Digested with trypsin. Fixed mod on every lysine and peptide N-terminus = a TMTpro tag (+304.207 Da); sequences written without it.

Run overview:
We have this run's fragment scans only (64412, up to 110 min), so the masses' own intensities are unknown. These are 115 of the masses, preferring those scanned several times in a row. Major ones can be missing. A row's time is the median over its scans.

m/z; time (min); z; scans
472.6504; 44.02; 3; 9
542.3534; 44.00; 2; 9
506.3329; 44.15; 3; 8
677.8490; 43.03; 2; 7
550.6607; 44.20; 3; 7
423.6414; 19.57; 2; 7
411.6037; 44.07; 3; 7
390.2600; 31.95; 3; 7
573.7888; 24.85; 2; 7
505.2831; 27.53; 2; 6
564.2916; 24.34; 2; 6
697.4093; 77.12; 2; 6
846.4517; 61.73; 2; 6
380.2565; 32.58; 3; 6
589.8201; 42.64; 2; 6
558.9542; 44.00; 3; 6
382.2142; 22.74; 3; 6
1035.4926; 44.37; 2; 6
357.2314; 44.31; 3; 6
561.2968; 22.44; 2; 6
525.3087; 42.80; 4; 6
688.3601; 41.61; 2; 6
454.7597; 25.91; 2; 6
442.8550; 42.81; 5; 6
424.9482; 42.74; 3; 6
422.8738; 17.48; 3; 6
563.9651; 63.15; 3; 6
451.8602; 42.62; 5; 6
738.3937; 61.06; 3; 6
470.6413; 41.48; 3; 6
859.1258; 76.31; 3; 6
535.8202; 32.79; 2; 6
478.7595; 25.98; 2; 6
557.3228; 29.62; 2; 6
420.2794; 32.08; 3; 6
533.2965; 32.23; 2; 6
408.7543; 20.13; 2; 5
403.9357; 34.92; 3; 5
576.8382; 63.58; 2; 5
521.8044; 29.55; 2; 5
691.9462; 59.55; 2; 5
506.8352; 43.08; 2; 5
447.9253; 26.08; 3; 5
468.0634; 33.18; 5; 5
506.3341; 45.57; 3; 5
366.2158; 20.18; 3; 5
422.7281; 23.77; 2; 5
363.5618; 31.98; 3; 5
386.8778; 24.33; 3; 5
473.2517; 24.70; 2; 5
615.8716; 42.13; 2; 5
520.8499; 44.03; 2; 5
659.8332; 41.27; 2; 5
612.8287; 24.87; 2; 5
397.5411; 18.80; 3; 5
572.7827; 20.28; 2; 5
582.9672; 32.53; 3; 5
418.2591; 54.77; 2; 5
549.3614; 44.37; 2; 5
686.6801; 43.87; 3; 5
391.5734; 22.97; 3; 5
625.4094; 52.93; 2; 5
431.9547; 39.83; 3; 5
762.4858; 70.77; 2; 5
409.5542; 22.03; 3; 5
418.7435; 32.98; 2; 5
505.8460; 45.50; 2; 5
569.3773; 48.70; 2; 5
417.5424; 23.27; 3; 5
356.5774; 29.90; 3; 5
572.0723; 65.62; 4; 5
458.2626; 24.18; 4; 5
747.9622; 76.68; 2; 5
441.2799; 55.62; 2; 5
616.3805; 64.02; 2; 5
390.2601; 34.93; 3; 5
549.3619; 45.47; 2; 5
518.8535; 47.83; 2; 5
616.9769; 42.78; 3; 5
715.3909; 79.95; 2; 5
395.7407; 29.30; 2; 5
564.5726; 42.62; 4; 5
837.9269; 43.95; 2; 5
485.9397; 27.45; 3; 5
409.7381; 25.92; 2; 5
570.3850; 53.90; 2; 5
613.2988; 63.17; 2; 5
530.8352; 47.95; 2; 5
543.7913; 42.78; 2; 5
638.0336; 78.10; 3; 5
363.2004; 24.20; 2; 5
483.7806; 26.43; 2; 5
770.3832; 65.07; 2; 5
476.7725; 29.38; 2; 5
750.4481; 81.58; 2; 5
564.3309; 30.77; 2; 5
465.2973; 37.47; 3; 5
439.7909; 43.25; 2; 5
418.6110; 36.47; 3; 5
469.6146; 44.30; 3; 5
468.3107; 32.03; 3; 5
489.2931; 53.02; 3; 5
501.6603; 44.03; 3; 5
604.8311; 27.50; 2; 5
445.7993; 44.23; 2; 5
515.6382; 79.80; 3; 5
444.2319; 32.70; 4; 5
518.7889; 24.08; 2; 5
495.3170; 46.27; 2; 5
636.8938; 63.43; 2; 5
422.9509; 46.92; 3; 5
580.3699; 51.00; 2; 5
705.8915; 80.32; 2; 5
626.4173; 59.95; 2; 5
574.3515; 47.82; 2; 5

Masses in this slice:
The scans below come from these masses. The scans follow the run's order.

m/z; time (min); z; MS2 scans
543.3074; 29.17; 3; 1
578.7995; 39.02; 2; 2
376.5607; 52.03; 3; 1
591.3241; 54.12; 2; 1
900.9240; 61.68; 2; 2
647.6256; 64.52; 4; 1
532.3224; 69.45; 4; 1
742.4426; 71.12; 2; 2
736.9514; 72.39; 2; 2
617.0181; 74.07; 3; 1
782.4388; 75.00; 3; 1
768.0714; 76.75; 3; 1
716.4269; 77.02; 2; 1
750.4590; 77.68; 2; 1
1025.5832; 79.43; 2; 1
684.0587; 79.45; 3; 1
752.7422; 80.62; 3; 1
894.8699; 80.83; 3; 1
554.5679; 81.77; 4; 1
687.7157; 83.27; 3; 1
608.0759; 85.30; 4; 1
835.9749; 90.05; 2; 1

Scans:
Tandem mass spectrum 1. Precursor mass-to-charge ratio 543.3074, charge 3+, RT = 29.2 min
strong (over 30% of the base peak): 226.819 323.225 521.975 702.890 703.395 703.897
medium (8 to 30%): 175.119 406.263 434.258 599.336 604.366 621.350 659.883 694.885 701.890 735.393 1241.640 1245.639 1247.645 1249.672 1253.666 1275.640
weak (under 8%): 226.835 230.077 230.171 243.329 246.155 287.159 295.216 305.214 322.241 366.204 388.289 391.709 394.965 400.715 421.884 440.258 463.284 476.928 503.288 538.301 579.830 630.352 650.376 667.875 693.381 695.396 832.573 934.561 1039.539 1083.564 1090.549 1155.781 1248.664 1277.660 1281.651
Likeliest peptide: no peptide assigned

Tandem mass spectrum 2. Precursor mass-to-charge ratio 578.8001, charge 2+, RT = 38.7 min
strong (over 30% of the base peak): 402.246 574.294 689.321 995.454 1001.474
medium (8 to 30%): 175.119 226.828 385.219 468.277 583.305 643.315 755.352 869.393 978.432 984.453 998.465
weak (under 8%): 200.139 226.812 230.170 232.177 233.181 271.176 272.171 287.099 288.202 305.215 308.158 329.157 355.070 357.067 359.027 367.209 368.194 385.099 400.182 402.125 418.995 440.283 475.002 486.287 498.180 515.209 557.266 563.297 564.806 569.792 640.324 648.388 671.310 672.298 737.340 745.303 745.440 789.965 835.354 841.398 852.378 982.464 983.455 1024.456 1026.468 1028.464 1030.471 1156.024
Likeliest peptide: YN(+0.98)GDNLR
Confidence: confident, 99%
Lower-ranked matches: none
Ions assigned: 175.119 y1 | 271.176 y2-NH3 | 287.099 internal-GDN | 288.202 y2 | 305.215 whole tag | 385.219 y3-NH3 | 400.182 internal-GDNL | 402.125 internal-N(+0.98)GDN | 402.246 y3 | 440.283 a1 | 468.277 b1 | 557.266 y5-NH3 | 569.792 precursor-H2O++ | 574.294 y5 | 583.305 b2 | 640.324 b3 | 671.310 y6-H2O | 672.298 y6-NH3 | 689.321 y6 | 737.340 b4-H2O | 755.352 b4 | 841.398 a5 | 869.393 b5

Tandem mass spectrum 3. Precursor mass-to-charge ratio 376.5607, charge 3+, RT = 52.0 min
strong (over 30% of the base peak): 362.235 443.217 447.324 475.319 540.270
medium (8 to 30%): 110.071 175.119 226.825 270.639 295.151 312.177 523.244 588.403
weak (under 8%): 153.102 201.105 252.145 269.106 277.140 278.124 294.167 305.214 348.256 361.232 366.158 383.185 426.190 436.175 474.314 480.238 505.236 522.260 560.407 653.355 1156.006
Likeliest peptide: GLLPMHR
Confidence: confident, 99%
Lower-ranked matches: none
Ions assigned: 110.071 imm H | 175.119 y1 | 269.106 internal-MH | 270.639 y4++ | 294.167 y2-H2O | 295.151 y2-NH3 | 305.214 whole tag | 312.177 y2 | 362.235 b1 | 366.158 internal-PMH | 426.190 y3-NH3 | 443.217 y3 | 447.324 a2 | 475.319 b2 | 522.260 y4-H2O | 523.244 y4-NH3 | 540.270 y4 | 560.407 a3 | 588.403 b3 | 653.355 y5

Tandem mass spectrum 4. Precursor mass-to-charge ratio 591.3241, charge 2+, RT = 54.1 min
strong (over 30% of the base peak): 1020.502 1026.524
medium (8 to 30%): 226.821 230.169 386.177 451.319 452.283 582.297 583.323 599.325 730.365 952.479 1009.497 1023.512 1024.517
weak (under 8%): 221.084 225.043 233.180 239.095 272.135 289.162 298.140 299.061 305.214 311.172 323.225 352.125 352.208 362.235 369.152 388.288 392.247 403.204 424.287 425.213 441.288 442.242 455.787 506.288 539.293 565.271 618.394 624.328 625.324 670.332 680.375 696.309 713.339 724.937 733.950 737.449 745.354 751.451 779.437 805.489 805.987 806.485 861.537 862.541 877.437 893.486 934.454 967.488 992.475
Likeliest peptide: FMPVNNR
Confidence: confident, 99%
Lower-ranked matches: none
Ions assigned: 272.135 y2-NH3 | 289.162 y2 | 305.214 whole tag | 311.172 internal-PVN | 386.177 y3-NH3 | 403.204 y3 | 424.287 a1 | 425.213 internal-PVNN | 452.283 b1 | 582.297 y5-NH3 | 583.323 b2 | 599.325 y5 | 680.375 b3 | 713.339 y6-NH3 | 730.365 y6 | 751.451 a4 | 779.437 b4 | 893.486 b5

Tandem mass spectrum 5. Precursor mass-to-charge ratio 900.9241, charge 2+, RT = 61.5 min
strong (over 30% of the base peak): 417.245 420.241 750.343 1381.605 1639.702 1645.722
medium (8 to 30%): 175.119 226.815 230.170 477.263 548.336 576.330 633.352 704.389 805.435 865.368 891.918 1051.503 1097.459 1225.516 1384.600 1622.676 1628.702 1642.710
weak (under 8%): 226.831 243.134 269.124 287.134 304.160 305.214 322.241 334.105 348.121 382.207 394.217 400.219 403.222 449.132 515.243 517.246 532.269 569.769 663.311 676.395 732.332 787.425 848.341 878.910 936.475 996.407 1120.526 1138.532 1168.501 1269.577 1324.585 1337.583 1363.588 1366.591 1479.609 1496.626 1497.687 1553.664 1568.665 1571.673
Likeliest peptide: DGVGATMDSMDLER
Confidence: confident, 99%
Lower-ranked matches: none
Ions assigned: 175.119 y1 | 243.134 internal-LE | 287.134 y2-NH3 | 304.160 y2 | 305.214 whole tag | 334.105 internal-MDS | 348.121 internal-TMD | 400.219 y3-NH3 | 417.245 y3 | 420.241 b1 | 449.132 internal-DSMD | 477.263 b2 | 515.243 y4-NH3 | 532.269 y4 | 548.336 a3 | 576.330 b3 | 633.352 b4 | 663.311 y5 | 676.395 a5 | 704.389 b5 | 732.332 y6-H2O | 750.343 y6 | 787.425 b6-H2O | 805.435 b6 | 848.341 y7-NH3 | 865.368 y7 | 891.918 precursor-H2O++ | 936.475 b7 | 996.407 y8 | 1051.503 b8 | 1097.459 y9 | 1120.526 b9-H2O | 1138.532 b9 | 1168.501 y10 | 1225.516 y11 | 1269.577 b10 | 1324.585 y12 | 1363.588 y13-H2O | 1366.591 b11-H2O | 1381.605 y13 | 1384.600 b11 | 1497.687 b12

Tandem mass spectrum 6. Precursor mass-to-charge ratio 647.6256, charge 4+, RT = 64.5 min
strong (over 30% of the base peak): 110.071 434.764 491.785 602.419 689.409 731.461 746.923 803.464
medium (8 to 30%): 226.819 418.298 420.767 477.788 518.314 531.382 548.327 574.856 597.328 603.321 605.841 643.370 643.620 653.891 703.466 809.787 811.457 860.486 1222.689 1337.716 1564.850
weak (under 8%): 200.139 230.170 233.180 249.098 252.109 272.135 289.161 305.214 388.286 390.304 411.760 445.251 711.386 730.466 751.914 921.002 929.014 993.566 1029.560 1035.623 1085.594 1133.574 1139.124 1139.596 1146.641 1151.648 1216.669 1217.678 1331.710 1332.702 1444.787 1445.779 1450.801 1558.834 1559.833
Likeliest peptide: LLAEHNLDASAIKGTGVGGR
Confidence: confident, 99%
Lower-ranked matches: none
Ions assigned: 110.071 imm H | 252.109 internal-HN | 272.135 y3-NH3 | 289.161 y3 | 305.214 whole tag | 390.304 a1 | 418.298 b1 | 434.764 b5++ | 445.251 y5 | 491.785 b6++ | 518.314 y8++ | 531.382 b2 | 548.327 b7++ | 574.856 y9++ | 597.328 b8-NH3++ | 602.419 b3 | 603.321 y7 | 605.841 b8++ | 643.370 precursor-NH3++++ | 643.620 precursor-NH3++++ M+1 | 653.891 y11++ | 689.409 y12++ | 703.466 a4 | 711.386 b11-H2O++ | 731.461 b4 | 746.923 y13++ | 803.464 y14++ | 860.486 y15++ | 929.014 y16++ | 1035.623 y8 | 1085.594 y19++

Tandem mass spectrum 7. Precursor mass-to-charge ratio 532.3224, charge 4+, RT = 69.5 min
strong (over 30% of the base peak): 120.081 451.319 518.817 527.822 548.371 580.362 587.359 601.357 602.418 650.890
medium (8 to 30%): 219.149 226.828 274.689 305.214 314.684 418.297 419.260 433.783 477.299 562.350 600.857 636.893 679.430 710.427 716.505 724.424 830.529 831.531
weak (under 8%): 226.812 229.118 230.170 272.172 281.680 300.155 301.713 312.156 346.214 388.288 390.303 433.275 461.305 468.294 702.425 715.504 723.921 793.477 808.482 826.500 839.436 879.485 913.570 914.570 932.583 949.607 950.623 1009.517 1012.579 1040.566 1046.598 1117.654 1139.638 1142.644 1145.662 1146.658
Likeliest peptide: EKSTFVFVEK
Confidence: confident, 99%
Lower-ranked matches: none
Ions assigned: 120.081 imm F | 229.118 internal-VE | 281.680 y2-H2O++ | 305.214 whole tag | 346.214 internal-VFV | 433.783 b2++ | 451.319 y1 | 468.294 b3-H2O++ | 477.299 b3++ | 518.817 b4-H2O++ | 527.822 b4++ | 562.350 y2-H2O | 580.362 y2 | 601.357 b5++ | 650.890 b6++ | 679.430 y3 | 724.424 b7++ | 808.482 y4-H2O | 826.500 y4

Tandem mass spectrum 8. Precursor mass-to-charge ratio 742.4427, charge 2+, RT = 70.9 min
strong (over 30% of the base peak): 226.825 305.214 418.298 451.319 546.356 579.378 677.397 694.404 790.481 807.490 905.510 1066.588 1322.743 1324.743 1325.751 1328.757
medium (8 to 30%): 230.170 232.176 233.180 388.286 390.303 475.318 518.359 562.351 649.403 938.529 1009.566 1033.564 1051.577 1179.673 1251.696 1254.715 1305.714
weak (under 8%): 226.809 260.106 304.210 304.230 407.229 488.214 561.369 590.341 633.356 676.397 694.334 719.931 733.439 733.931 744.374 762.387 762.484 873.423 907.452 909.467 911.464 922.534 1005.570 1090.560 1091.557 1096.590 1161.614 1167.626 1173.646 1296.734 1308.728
Likeliest peptide: LGAMLDQK
Confidence: confident, 99%
Lower-ranked matches: none
Ions assigned: 260.106 internal-GAM | 305.214 whole tag | 390.303 a1 | 418.298 b1 | 451.319 y1 | 475.318 b2 | 488.214 internal-MLDQ | 518.359 a3 | 546.356 b3 | 561.369 y2-H2O | 562.351 y2-NH3 | 579.378 y2 | 649.403 a4 | 676.397 y3-H2O | 677.397 b4 | 694.404 y3 | 733.439 precursor-H2O++ | 733.931 precursor-NH3++ | 762.484 a5 | 790.481 b5 | 807.490 y4 | 905.510 b6 | 938.529 y5 | 1005.570 a7 | 1009.566 y6 | 1033.564 b7 | 1066.588 y7

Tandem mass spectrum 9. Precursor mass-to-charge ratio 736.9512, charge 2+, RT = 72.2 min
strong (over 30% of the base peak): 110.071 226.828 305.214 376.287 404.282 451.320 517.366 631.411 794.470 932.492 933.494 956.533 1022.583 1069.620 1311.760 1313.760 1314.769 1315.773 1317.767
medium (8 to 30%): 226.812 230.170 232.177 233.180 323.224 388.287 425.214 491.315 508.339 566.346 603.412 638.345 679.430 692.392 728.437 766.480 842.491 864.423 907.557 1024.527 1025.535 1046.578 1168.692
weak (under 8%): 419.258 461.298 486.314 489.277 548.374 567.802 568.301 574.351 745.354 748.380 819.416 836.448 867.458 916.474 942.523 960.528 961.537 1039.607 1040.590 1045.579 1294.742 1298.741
Likeliest peptide: VINYLN(+0.98)K
Confidence: confident, 99%
Lower-ranked matches: none
Ions assigned: 305.214 whole tag | 376.287 a1 | 404.282 b1 | 451.320 y1 | 517.366 b2 | 566.346 y2 | 603.412 a3 | 631.411 b3 | 679.430 y3 | 728.437 precursor-NH3++ | 766.480 a4 | 794.470 b4 | 842.491 y4 | 907.557 b5 | 956.533 y5 | 1022.583 b6 | 1069.620 y6

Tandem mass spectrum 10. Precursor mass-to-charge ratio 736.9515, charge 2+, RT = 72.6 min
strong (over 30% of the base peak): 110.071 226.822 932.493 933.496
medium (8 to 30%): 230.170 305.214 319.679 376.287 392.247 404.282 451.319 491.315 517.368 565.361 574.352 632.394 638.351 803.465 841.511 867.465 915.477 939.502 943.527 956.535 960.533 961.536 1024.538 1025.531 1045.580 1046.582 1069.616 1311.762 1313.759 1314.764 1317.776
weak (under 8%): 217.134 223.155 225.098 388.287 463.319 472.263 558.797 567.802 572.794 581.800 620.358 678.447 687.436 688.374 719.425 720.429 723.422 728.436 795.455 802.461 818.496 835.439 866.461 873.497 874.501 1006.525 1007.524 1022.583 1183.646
The same precursor as scan 9 and at about the same time. A modification may sit on another residue here, which would move the fragments between the two sites. Shared peaks include scan 9's b1, b2, b6, y1, y5 and y6.
Likeliest peptide: VIN(+0.98)YLNK
Confidence: confident, 99%
Lower-ranked matches: none
Ions assigned: 305.214 whole tag | 376.287 a1 | 404.282 b1 | 451.319 y1 | 517.368 b2 | 565.361 y2 | 632.394 b3 | 678.447 y3 | 728.436 precursor-NH3++ | 795.455 b4 | 841.511 y4 | 939.502 y5-NH3 | 956.535 y5 | 1022.583 b6 | 1069.616 y6

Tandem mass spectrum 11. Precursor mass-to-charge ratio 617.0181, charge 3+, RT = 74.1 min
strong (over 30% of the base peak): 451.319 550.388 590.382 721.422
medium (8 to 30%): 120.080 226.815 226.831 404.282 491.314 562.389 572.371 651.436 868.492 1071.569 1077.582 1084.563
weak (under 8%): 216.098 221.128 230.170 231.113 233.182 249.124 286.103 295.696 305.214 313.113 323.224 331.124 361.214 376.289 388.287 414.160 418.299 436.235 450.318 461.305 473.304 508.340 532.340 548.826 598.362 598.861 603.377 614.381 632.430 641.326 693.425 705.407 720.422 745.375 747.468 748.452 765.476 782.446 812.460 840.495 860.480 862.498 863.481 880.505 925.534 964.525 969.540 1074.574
Likeliest peptide: VSVMFTDNTVK
Confidence: confident, 99%
Lower-ranked matches: none
Ions assigned: 120.080 imm F | 216.098 internal-NT | 221.128 internal-FT-CO | 231.113 internal-FT-H2O | 249.124 internal-FT | 305.214 whole tag | 313.113 internal-TDN-H2O | 331.124 internal-TDN | 376.289 a1 | 404.282 b1 | 451.319 y1 | 473.304 b2-H2O | 491.314 b2 | 550.388 y2 | 562.389 a3 | 572.371 b3-H2O | 590.382 b3 | 651.436 y3 | 693.425 a4 | 721.422 b4 | 747.468 y4-H2O | 748.452 y4-NH3 | 765.476 y4 | 840.495 a5 | 862.498 y5-H2O | 863.481 y5-NH3 | 868.492 b5 | 880.505 y5 | 964.525 y6-NH3 | 969.540 b6 | 1084.563 b7

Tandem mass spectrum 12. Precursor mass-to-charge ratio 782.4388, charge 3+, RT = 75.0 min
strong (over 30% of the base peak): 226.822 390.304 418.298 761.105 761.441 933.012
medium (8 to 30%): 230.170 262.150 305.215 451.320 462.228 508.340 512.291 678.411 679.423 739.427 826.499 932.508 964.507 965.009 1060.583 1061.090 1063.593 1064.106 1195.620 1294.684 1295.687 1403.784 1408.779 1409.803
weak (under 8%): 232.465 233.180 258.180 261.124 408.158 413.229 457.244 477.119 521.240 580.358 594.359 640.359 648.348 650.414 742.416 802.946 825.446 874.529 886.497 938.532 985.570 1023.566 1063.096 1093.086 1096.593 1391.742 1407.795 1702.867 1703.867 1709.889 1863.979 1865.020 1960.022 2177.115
Likeliest peptide: IPYM(+15.99)IIVGDKEAESR
Confidence: confident, 99%
Lower-ranked matches: none
Ions assigned: 262.150 y2 | 305.215 whole tag | 390.304 a1 | 408.158 internal-PYM(+15.99) | 418.298 b1 | 462.228 y4 | 512.291 y6++ | 521.240 internal-PYM(+15.99)I | 650.414 a3 | 678.411 b3 | 761.105 precursor-CH4SO+++ | 825.446 b4 | 874.529 b5-CH4SO | 932.508 y14-CH4SO++ | 933.012 y14-CH4SO++ M+1 | 938.532 b5 | 964.507 y14++ | 965.009 y14++ M+1 | 1023.566 y6 | 1195.620 y8 | 1294.684 y9 | 1295.687 y9 M+1
Likely also present: STFVFVEK [z=2] - 451.320 y1 | 580.358 y2 | 640.359 b3 | 739.427 b4 | 826.499 y4 | 886.497 b5 | 985.570 b6

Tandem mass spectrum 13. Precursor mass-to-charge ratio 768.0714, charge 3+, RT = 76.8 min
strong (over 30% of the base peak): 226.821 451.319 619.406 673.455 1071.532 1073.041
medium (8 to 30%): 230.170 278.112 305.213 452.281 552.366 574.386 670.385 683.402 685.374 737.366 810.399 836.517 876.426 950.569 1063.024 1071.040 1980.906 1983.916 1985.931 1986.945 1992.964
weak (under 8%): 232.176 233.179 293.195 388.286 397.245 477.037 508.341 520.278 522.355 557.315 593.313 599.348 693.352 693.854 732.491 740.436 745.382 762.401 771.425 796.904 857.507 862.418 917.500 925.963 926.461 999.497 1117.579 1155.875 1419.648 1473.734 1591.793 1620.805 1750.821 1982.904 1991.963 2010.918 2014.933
Likeliest peptide: FFATREEAESFMTK
Confidence: confident, 99%
Lower-ranked matches: none
Ions assigned: 305.213 whole tag | 451.319 y1 | 452.281 b1 | 520.278 b6-NH3++ | 552.366 y2 | 593.313 b7++ | 599.348 b2 | 670.385 b3 | 683.402 y3 | 693.352 b9++ | 693.854 b9++ M+1 | 762.401 precursor-NH3+++ | 771.425 b4 | 810.399 b11++ | 917.500 y5 | 925.963 y13++ | 926.461 y13++ M+1 | 1117.579 y7 | 1750.821 b12
Likely also present: VGIVYNYANASDLPAK [z=3] - 522.355 y2 | 574.386 b3 | 619.406 y3 | 673.455 b4 | 732.491 y4 | 836.517 b5

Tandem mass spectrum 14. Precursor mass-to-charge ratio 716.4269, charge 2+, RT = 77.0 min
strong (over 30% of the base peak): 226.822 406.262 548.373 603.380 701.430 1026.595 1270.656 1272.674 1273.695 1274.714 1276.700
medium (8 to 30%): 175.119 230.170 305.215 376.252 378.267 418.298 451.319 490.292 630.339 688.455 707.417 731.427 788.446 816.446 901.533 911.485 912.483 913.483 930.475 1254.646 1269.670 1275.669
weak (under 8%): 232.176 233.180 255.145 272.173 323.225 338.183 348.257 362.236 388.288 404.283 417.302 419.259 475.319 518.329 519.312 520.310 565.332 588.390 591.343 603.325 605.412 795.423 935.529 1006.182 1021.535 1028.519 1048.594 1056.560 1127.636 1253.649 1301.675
Likeliest peptide: TPLN(+0.98)GIVGLSR
Confidence: confident, 99%
Lower-ranked matches: none
Ions assigned: 175.119 y1 | 305.215 whole tag | 378.267 a1 | 406.262 b1 | 475.319 a2 | 701.430 y7 | 707.417 precursor-H2O++ | 731.427 b4 | 788.446 b5 | 901.533 b6 | 1026.595 y10

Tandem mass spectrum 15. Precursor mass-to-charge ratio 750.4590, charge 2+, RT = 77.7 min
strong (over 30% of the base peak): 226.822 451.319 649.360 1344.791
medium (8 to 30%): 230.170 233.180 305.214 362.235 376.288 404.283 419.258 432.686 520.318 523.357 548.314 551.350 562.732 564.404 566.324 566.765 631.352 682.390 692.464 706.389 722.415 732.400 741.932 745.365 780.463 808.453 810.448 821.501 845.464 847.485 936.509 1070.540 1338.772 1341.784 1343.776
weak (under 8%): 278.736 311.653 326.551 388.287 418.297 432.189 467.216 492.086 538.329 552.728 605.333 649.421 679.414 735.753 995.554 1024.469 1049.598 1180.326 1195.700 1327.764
Likeliest peptide: NFLEQLK
Confidence: confident, 99%
Lower-ranked matches: none
Ions assigned: 305.214 whole tag | 419.258 b1 | 451.319 y1 | 538.329 a2 | 548.314 b2-H2O | 564.404 y2 | 566.324 b2 | 679.414 b3 | 692.464 y3 | 780.463 a4 | 808.453 b4 | 821.501 y4 | 936.509 b5 | 1049.598 b6

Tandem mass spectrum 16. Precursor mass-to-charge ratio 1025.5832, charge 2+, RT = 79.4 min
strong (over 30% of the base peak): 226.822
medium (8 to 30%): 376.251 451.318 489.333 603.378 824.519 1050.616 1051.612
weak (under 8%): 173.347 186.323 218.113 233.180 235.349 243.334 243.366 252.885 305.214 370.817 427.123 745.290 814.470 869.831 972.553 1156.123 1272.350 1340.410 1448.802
Likeliest peptide: ALNPNWPEPYIK
Confidence: confident, 99%
Lower-ranked matches: none
Ions assigned: 305.214 whole tag | 376.251 b1 | 451.318 y1 | 489.333 b2 | 603.378 b3 | 814.470 b5 | 824.519 y4 | 1050.616 y6 | 1051.612 y6 M+1

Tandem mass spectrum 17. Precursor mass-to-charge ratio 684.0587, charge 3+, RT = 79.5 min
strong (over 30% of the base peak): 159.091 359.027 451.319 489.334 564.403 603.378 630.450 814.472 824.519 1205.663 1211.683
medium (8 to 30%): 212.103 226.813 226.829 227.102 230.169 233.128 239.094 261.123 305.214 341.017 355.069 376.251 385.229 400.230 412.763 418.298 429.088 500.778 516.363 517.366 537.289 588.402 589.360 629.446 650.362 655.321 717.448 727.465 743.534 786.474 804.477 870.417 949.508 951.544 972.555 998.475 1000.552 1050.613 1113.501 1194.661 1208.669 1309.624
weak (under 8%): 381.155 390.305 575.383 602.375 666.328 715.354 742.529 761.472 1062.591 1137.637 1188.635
The same neutral mass as scan 16, at another charge and at about the same time. The peaks in common include that scan's b1, b2, b3, b5, y1, y4 and y6.
Likeliest peptide: ALNPNWPEPYIK
Confidence: confident, 99%
Lower-ranked matches: none
Ions assigned: 159.091 imm W | 305.214 whole tag | 376.251 b1 | 412.763 y4++ | 451.319 y1 | 489.334 b2 | 564.403 y2 | 575.383 a3 | 603.378 b3 | 727.465 y3 | 786.474 a5 | 814.472 b5 | 824.519 y4 | 972.555 a6 | 1000.552 b6 | 1050.613 y6
Likely also present: LVILPVDQGFEHGPAR [z=3] - 400.230 y4 | 517.366 b2 | 537.289 y5 | 630.450 b3 | 666.328 y6 | 743.534 b4 | 870.417 y8 | 998.475 y9 | 1113.501 y10 | 1309.624 y12

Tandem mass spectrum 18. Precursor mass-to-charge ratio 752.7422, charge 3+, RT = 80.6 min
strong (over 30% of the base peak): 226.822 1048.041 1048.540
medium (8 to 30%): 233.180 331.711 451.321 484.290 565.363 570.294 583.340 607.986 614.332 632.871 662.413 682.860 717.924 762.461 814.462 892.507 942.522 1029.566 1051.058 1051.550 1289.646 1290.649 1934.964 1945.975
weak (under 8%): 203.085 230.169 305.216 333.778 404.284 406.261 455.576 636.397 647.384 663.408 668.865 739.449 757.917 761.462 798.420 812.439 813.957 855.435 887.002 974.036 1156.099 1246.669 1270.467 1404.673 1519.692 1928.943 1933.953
Likeliest peptide: KDDMEHMVNIFIR
Confidence: probable, 90%
Lower-ranked matches: none
Ions assigned: 305.216 whole tag | 484.290 b3++ | 614.332 b5++ | 682.860 b6++ | 761.462 y6 | 892.507 y7 | 1029.566 y8 | 1289.646 y10 | 1290.649 y10 M+1 | 1404.673 y11 | 1519.692 y12

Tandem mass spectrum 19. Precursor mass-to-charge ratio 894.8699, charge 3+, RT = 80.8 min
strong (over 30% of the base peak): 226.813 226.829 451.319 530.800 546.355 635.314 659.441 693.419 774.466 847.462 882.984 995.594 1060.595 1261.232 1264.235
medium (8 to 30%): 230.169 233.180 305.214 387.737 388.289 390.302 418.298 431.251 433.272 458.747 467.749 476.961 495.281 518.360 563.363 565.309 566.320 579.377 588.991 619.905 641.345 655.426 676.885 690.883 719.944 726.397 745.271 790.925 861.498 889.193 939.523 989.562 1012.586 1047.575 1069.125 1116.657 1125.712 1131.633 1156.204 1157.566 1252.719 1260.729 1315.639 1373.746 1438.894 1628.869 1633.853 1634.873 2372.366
Likeliest peptide: GALIDSQAAIEALKNQK
Confidence: confident, 99%
Lower-ranked matches: none
Ions assigned: 305.214 whole tag | 433.272 b2 | 451.319 y1 | 518.360 a3 | 546.355 b3 | 563.363 y4++ | 579.377 y2 | 619.905 y5++ | 655.426 y6++ | 659.441 b4 | 693.419 y3 | 719.944 y7++ | 774.466 b5 | 861.498 b6 | 889.193 precursor-NH3+++ | 989.562 b7 | 995.594 b14++ | 1012.586 y13++ | 1060.595 b8 | 1069.125 y14++ | 1116.657 b16++ | 1125.712 y4 | 1131.633 b9 | 1373.746 b11 | 1438.894 y7
Likely also present: HIEYSLPHVAELALGGTAVGTGLNTHPEYAR [z=4] - 635.314 y5 | 847.462 b4 | 1047.575 b6 | 1157.566 y10 | 1315.639 y12

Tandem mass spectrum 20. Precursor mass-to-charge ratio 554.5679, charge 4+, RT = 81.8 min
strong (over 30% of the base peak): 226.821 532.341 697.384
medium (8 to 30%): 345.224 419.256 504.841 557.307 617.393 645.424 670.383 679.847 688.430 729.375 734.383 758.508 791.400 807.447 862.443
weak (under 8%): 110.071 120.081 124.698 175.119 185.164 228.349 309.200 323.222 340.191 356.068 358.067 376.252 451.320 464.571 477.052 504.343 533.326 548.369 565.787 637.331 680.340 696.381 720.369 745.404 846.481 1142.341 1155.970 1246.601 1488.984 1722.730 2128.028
Likeliest peptide: NLLLVLDEGHHLPDVAR
Confidence: confident, 99%
Lower-ranked matches: none
Ions assigned: 110.071 imm H | 175.119 y1 | 345.224 y3 | 419.256 b1 | 504.343 a2 | 532.341 b2 | 557.307 y5 | 565.787 y10++ | 645.424 b3 | 670.383 y6 | 679.847 y12++ | 720.369 y13-H2O++ | 729.375 y13++ | 758.508 b4 | 807.447 y7

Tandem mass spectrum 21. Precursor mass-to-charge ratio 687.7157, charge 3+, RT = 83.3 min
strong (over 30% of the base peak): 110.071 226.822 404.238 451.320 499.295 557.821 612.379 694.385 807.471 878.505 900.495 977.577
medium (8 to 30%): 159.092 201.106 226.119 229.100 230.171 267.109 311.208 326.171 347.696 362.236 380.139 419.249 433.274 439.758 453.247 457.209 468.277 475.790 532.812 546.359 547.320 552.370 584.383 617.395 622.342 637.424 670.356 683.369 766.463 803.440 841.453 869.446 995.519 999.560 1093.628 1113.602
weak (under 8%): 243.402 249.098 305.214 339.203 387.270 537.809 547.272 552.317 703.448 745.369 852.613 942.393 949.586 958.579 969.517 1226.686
Likeliest peptide: YSQWVPMVESVK
Confidence: probable, 90%
Lower-ranked matches: none
Ions assigned: 159.092 imm W | 305.214 whole tag | 433.274 y5++ | 451.320 y1 | 468.277 b1 | 547.320 y7++ | 637.424 y3 | 683.369 b3 | 766.463 y4 | 841.453 a4 | 869.446 b4 | 1093.628 y7
Likely also present: GHIPGALNVPWTELVR [z=3] - 387.270 y3 | 499.295 b2 | 612.379 b3 | 803.440 y6 | 900.495 y7 | 999.560 y8 | 1113.602 y9 | 1226.686 y10

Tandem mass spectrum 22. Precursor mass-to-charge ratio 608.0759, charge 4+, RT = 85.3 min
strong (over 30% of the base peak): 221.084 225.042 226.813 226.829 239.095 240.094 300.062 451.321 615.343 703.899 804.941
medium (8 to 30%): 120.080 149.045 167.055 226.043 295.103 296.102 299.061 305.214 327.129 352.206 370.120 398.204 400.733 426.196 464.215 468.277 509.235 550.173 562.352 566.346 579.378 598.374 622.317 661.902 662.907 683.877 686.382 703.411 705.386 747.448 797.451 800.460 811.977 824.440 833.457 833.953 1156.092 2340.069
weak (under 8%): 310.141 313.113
Likeliest peptide: YFAPDGEFVLWPHDK
Confidence: confident, 99%
Lower-ranked matches: none
Ions assigned: 120.080 imm F | 305.214 whole tag | 352.206 y3++ | 400.733 y4++ | 451.321 y1 | 468.277 b1 | 566.346 y2 | 615.343 b2 | 686.382 b3 | 703.411 y3 | 800.460 y4

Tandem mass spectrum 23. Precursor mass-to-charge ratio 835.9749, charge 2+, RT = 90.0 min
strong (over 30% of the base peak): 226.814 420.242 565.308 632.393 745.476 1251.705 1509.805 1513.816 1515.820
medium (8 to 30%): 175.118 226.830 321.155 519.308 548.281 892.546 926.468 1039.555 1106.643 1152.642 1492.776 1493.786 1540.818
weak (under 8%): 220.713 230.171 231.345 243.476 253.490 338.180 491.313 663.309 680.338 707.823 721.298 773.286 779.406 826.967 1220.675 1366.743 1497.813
Likeliest peptide: DVLLFVDNIYR
Confidence: confident, 99%
Lower-ranked matches: none
Ions assigned: 175.118 y1 | 321.155 y2-NH3 | 338.180 y2 | 420.242 b1 | 491.313 a2 | 519.308 b2 | 548.281 y4-NH3 | 565.308 y4 | 632.393 b3 | 663.309 y5-NH3 | 680.338 y5 | 745.476 b4 | 779.406 y6 | 826.967 precursor-H2O++ | 892.546 b5 | 926.468 y7 | 1039.555 y8 | 1106.643 b7 | 1152.642 y9 | 1220.675 b8 | 1251.705 y10

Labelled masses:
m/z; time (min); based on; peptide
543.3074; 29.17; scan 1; unlabelled
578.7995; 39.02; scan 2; YN(+0.98)GDNLR
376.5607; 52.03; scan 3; GLLPMHR
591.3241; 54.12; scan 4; FMPVNNR
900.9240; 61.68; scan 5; DGVGATMDSMDLER
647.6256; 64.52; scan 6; LLAEHNLDASAIKGTGVGGR
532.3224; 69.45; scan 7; EKSTFVFVEK
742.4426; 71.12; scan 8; LGAMLDQK
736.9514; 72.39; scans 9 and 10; VINYLN(+0.98)K
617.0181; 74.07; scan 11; VSVMFTDNTVK
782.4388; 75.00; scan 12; IPYM(+15.99)IIVGDKEAESR
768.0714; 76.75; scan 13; FFATREEAESFMTK
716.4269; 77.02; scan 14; TPLN(+0.98)GIVGLSR
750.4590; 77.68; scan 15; NFLEQLK
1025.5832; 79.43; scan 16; ALNPNWPEPYIK
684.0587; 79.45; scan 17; ALNPNWPEPYIK
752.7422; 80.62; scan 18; KDDMEHMVNIFIR
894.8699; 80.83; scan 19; GALIDSQAAIEALKNQK
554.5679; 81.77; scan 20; NLLLVLDEGHHLPDVAR
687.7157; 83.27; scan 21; YSQWVPMVESVK
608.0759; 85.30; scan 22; YFAPDGEFVLWPHDK
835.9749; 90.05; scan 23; DVLLFVDNIYR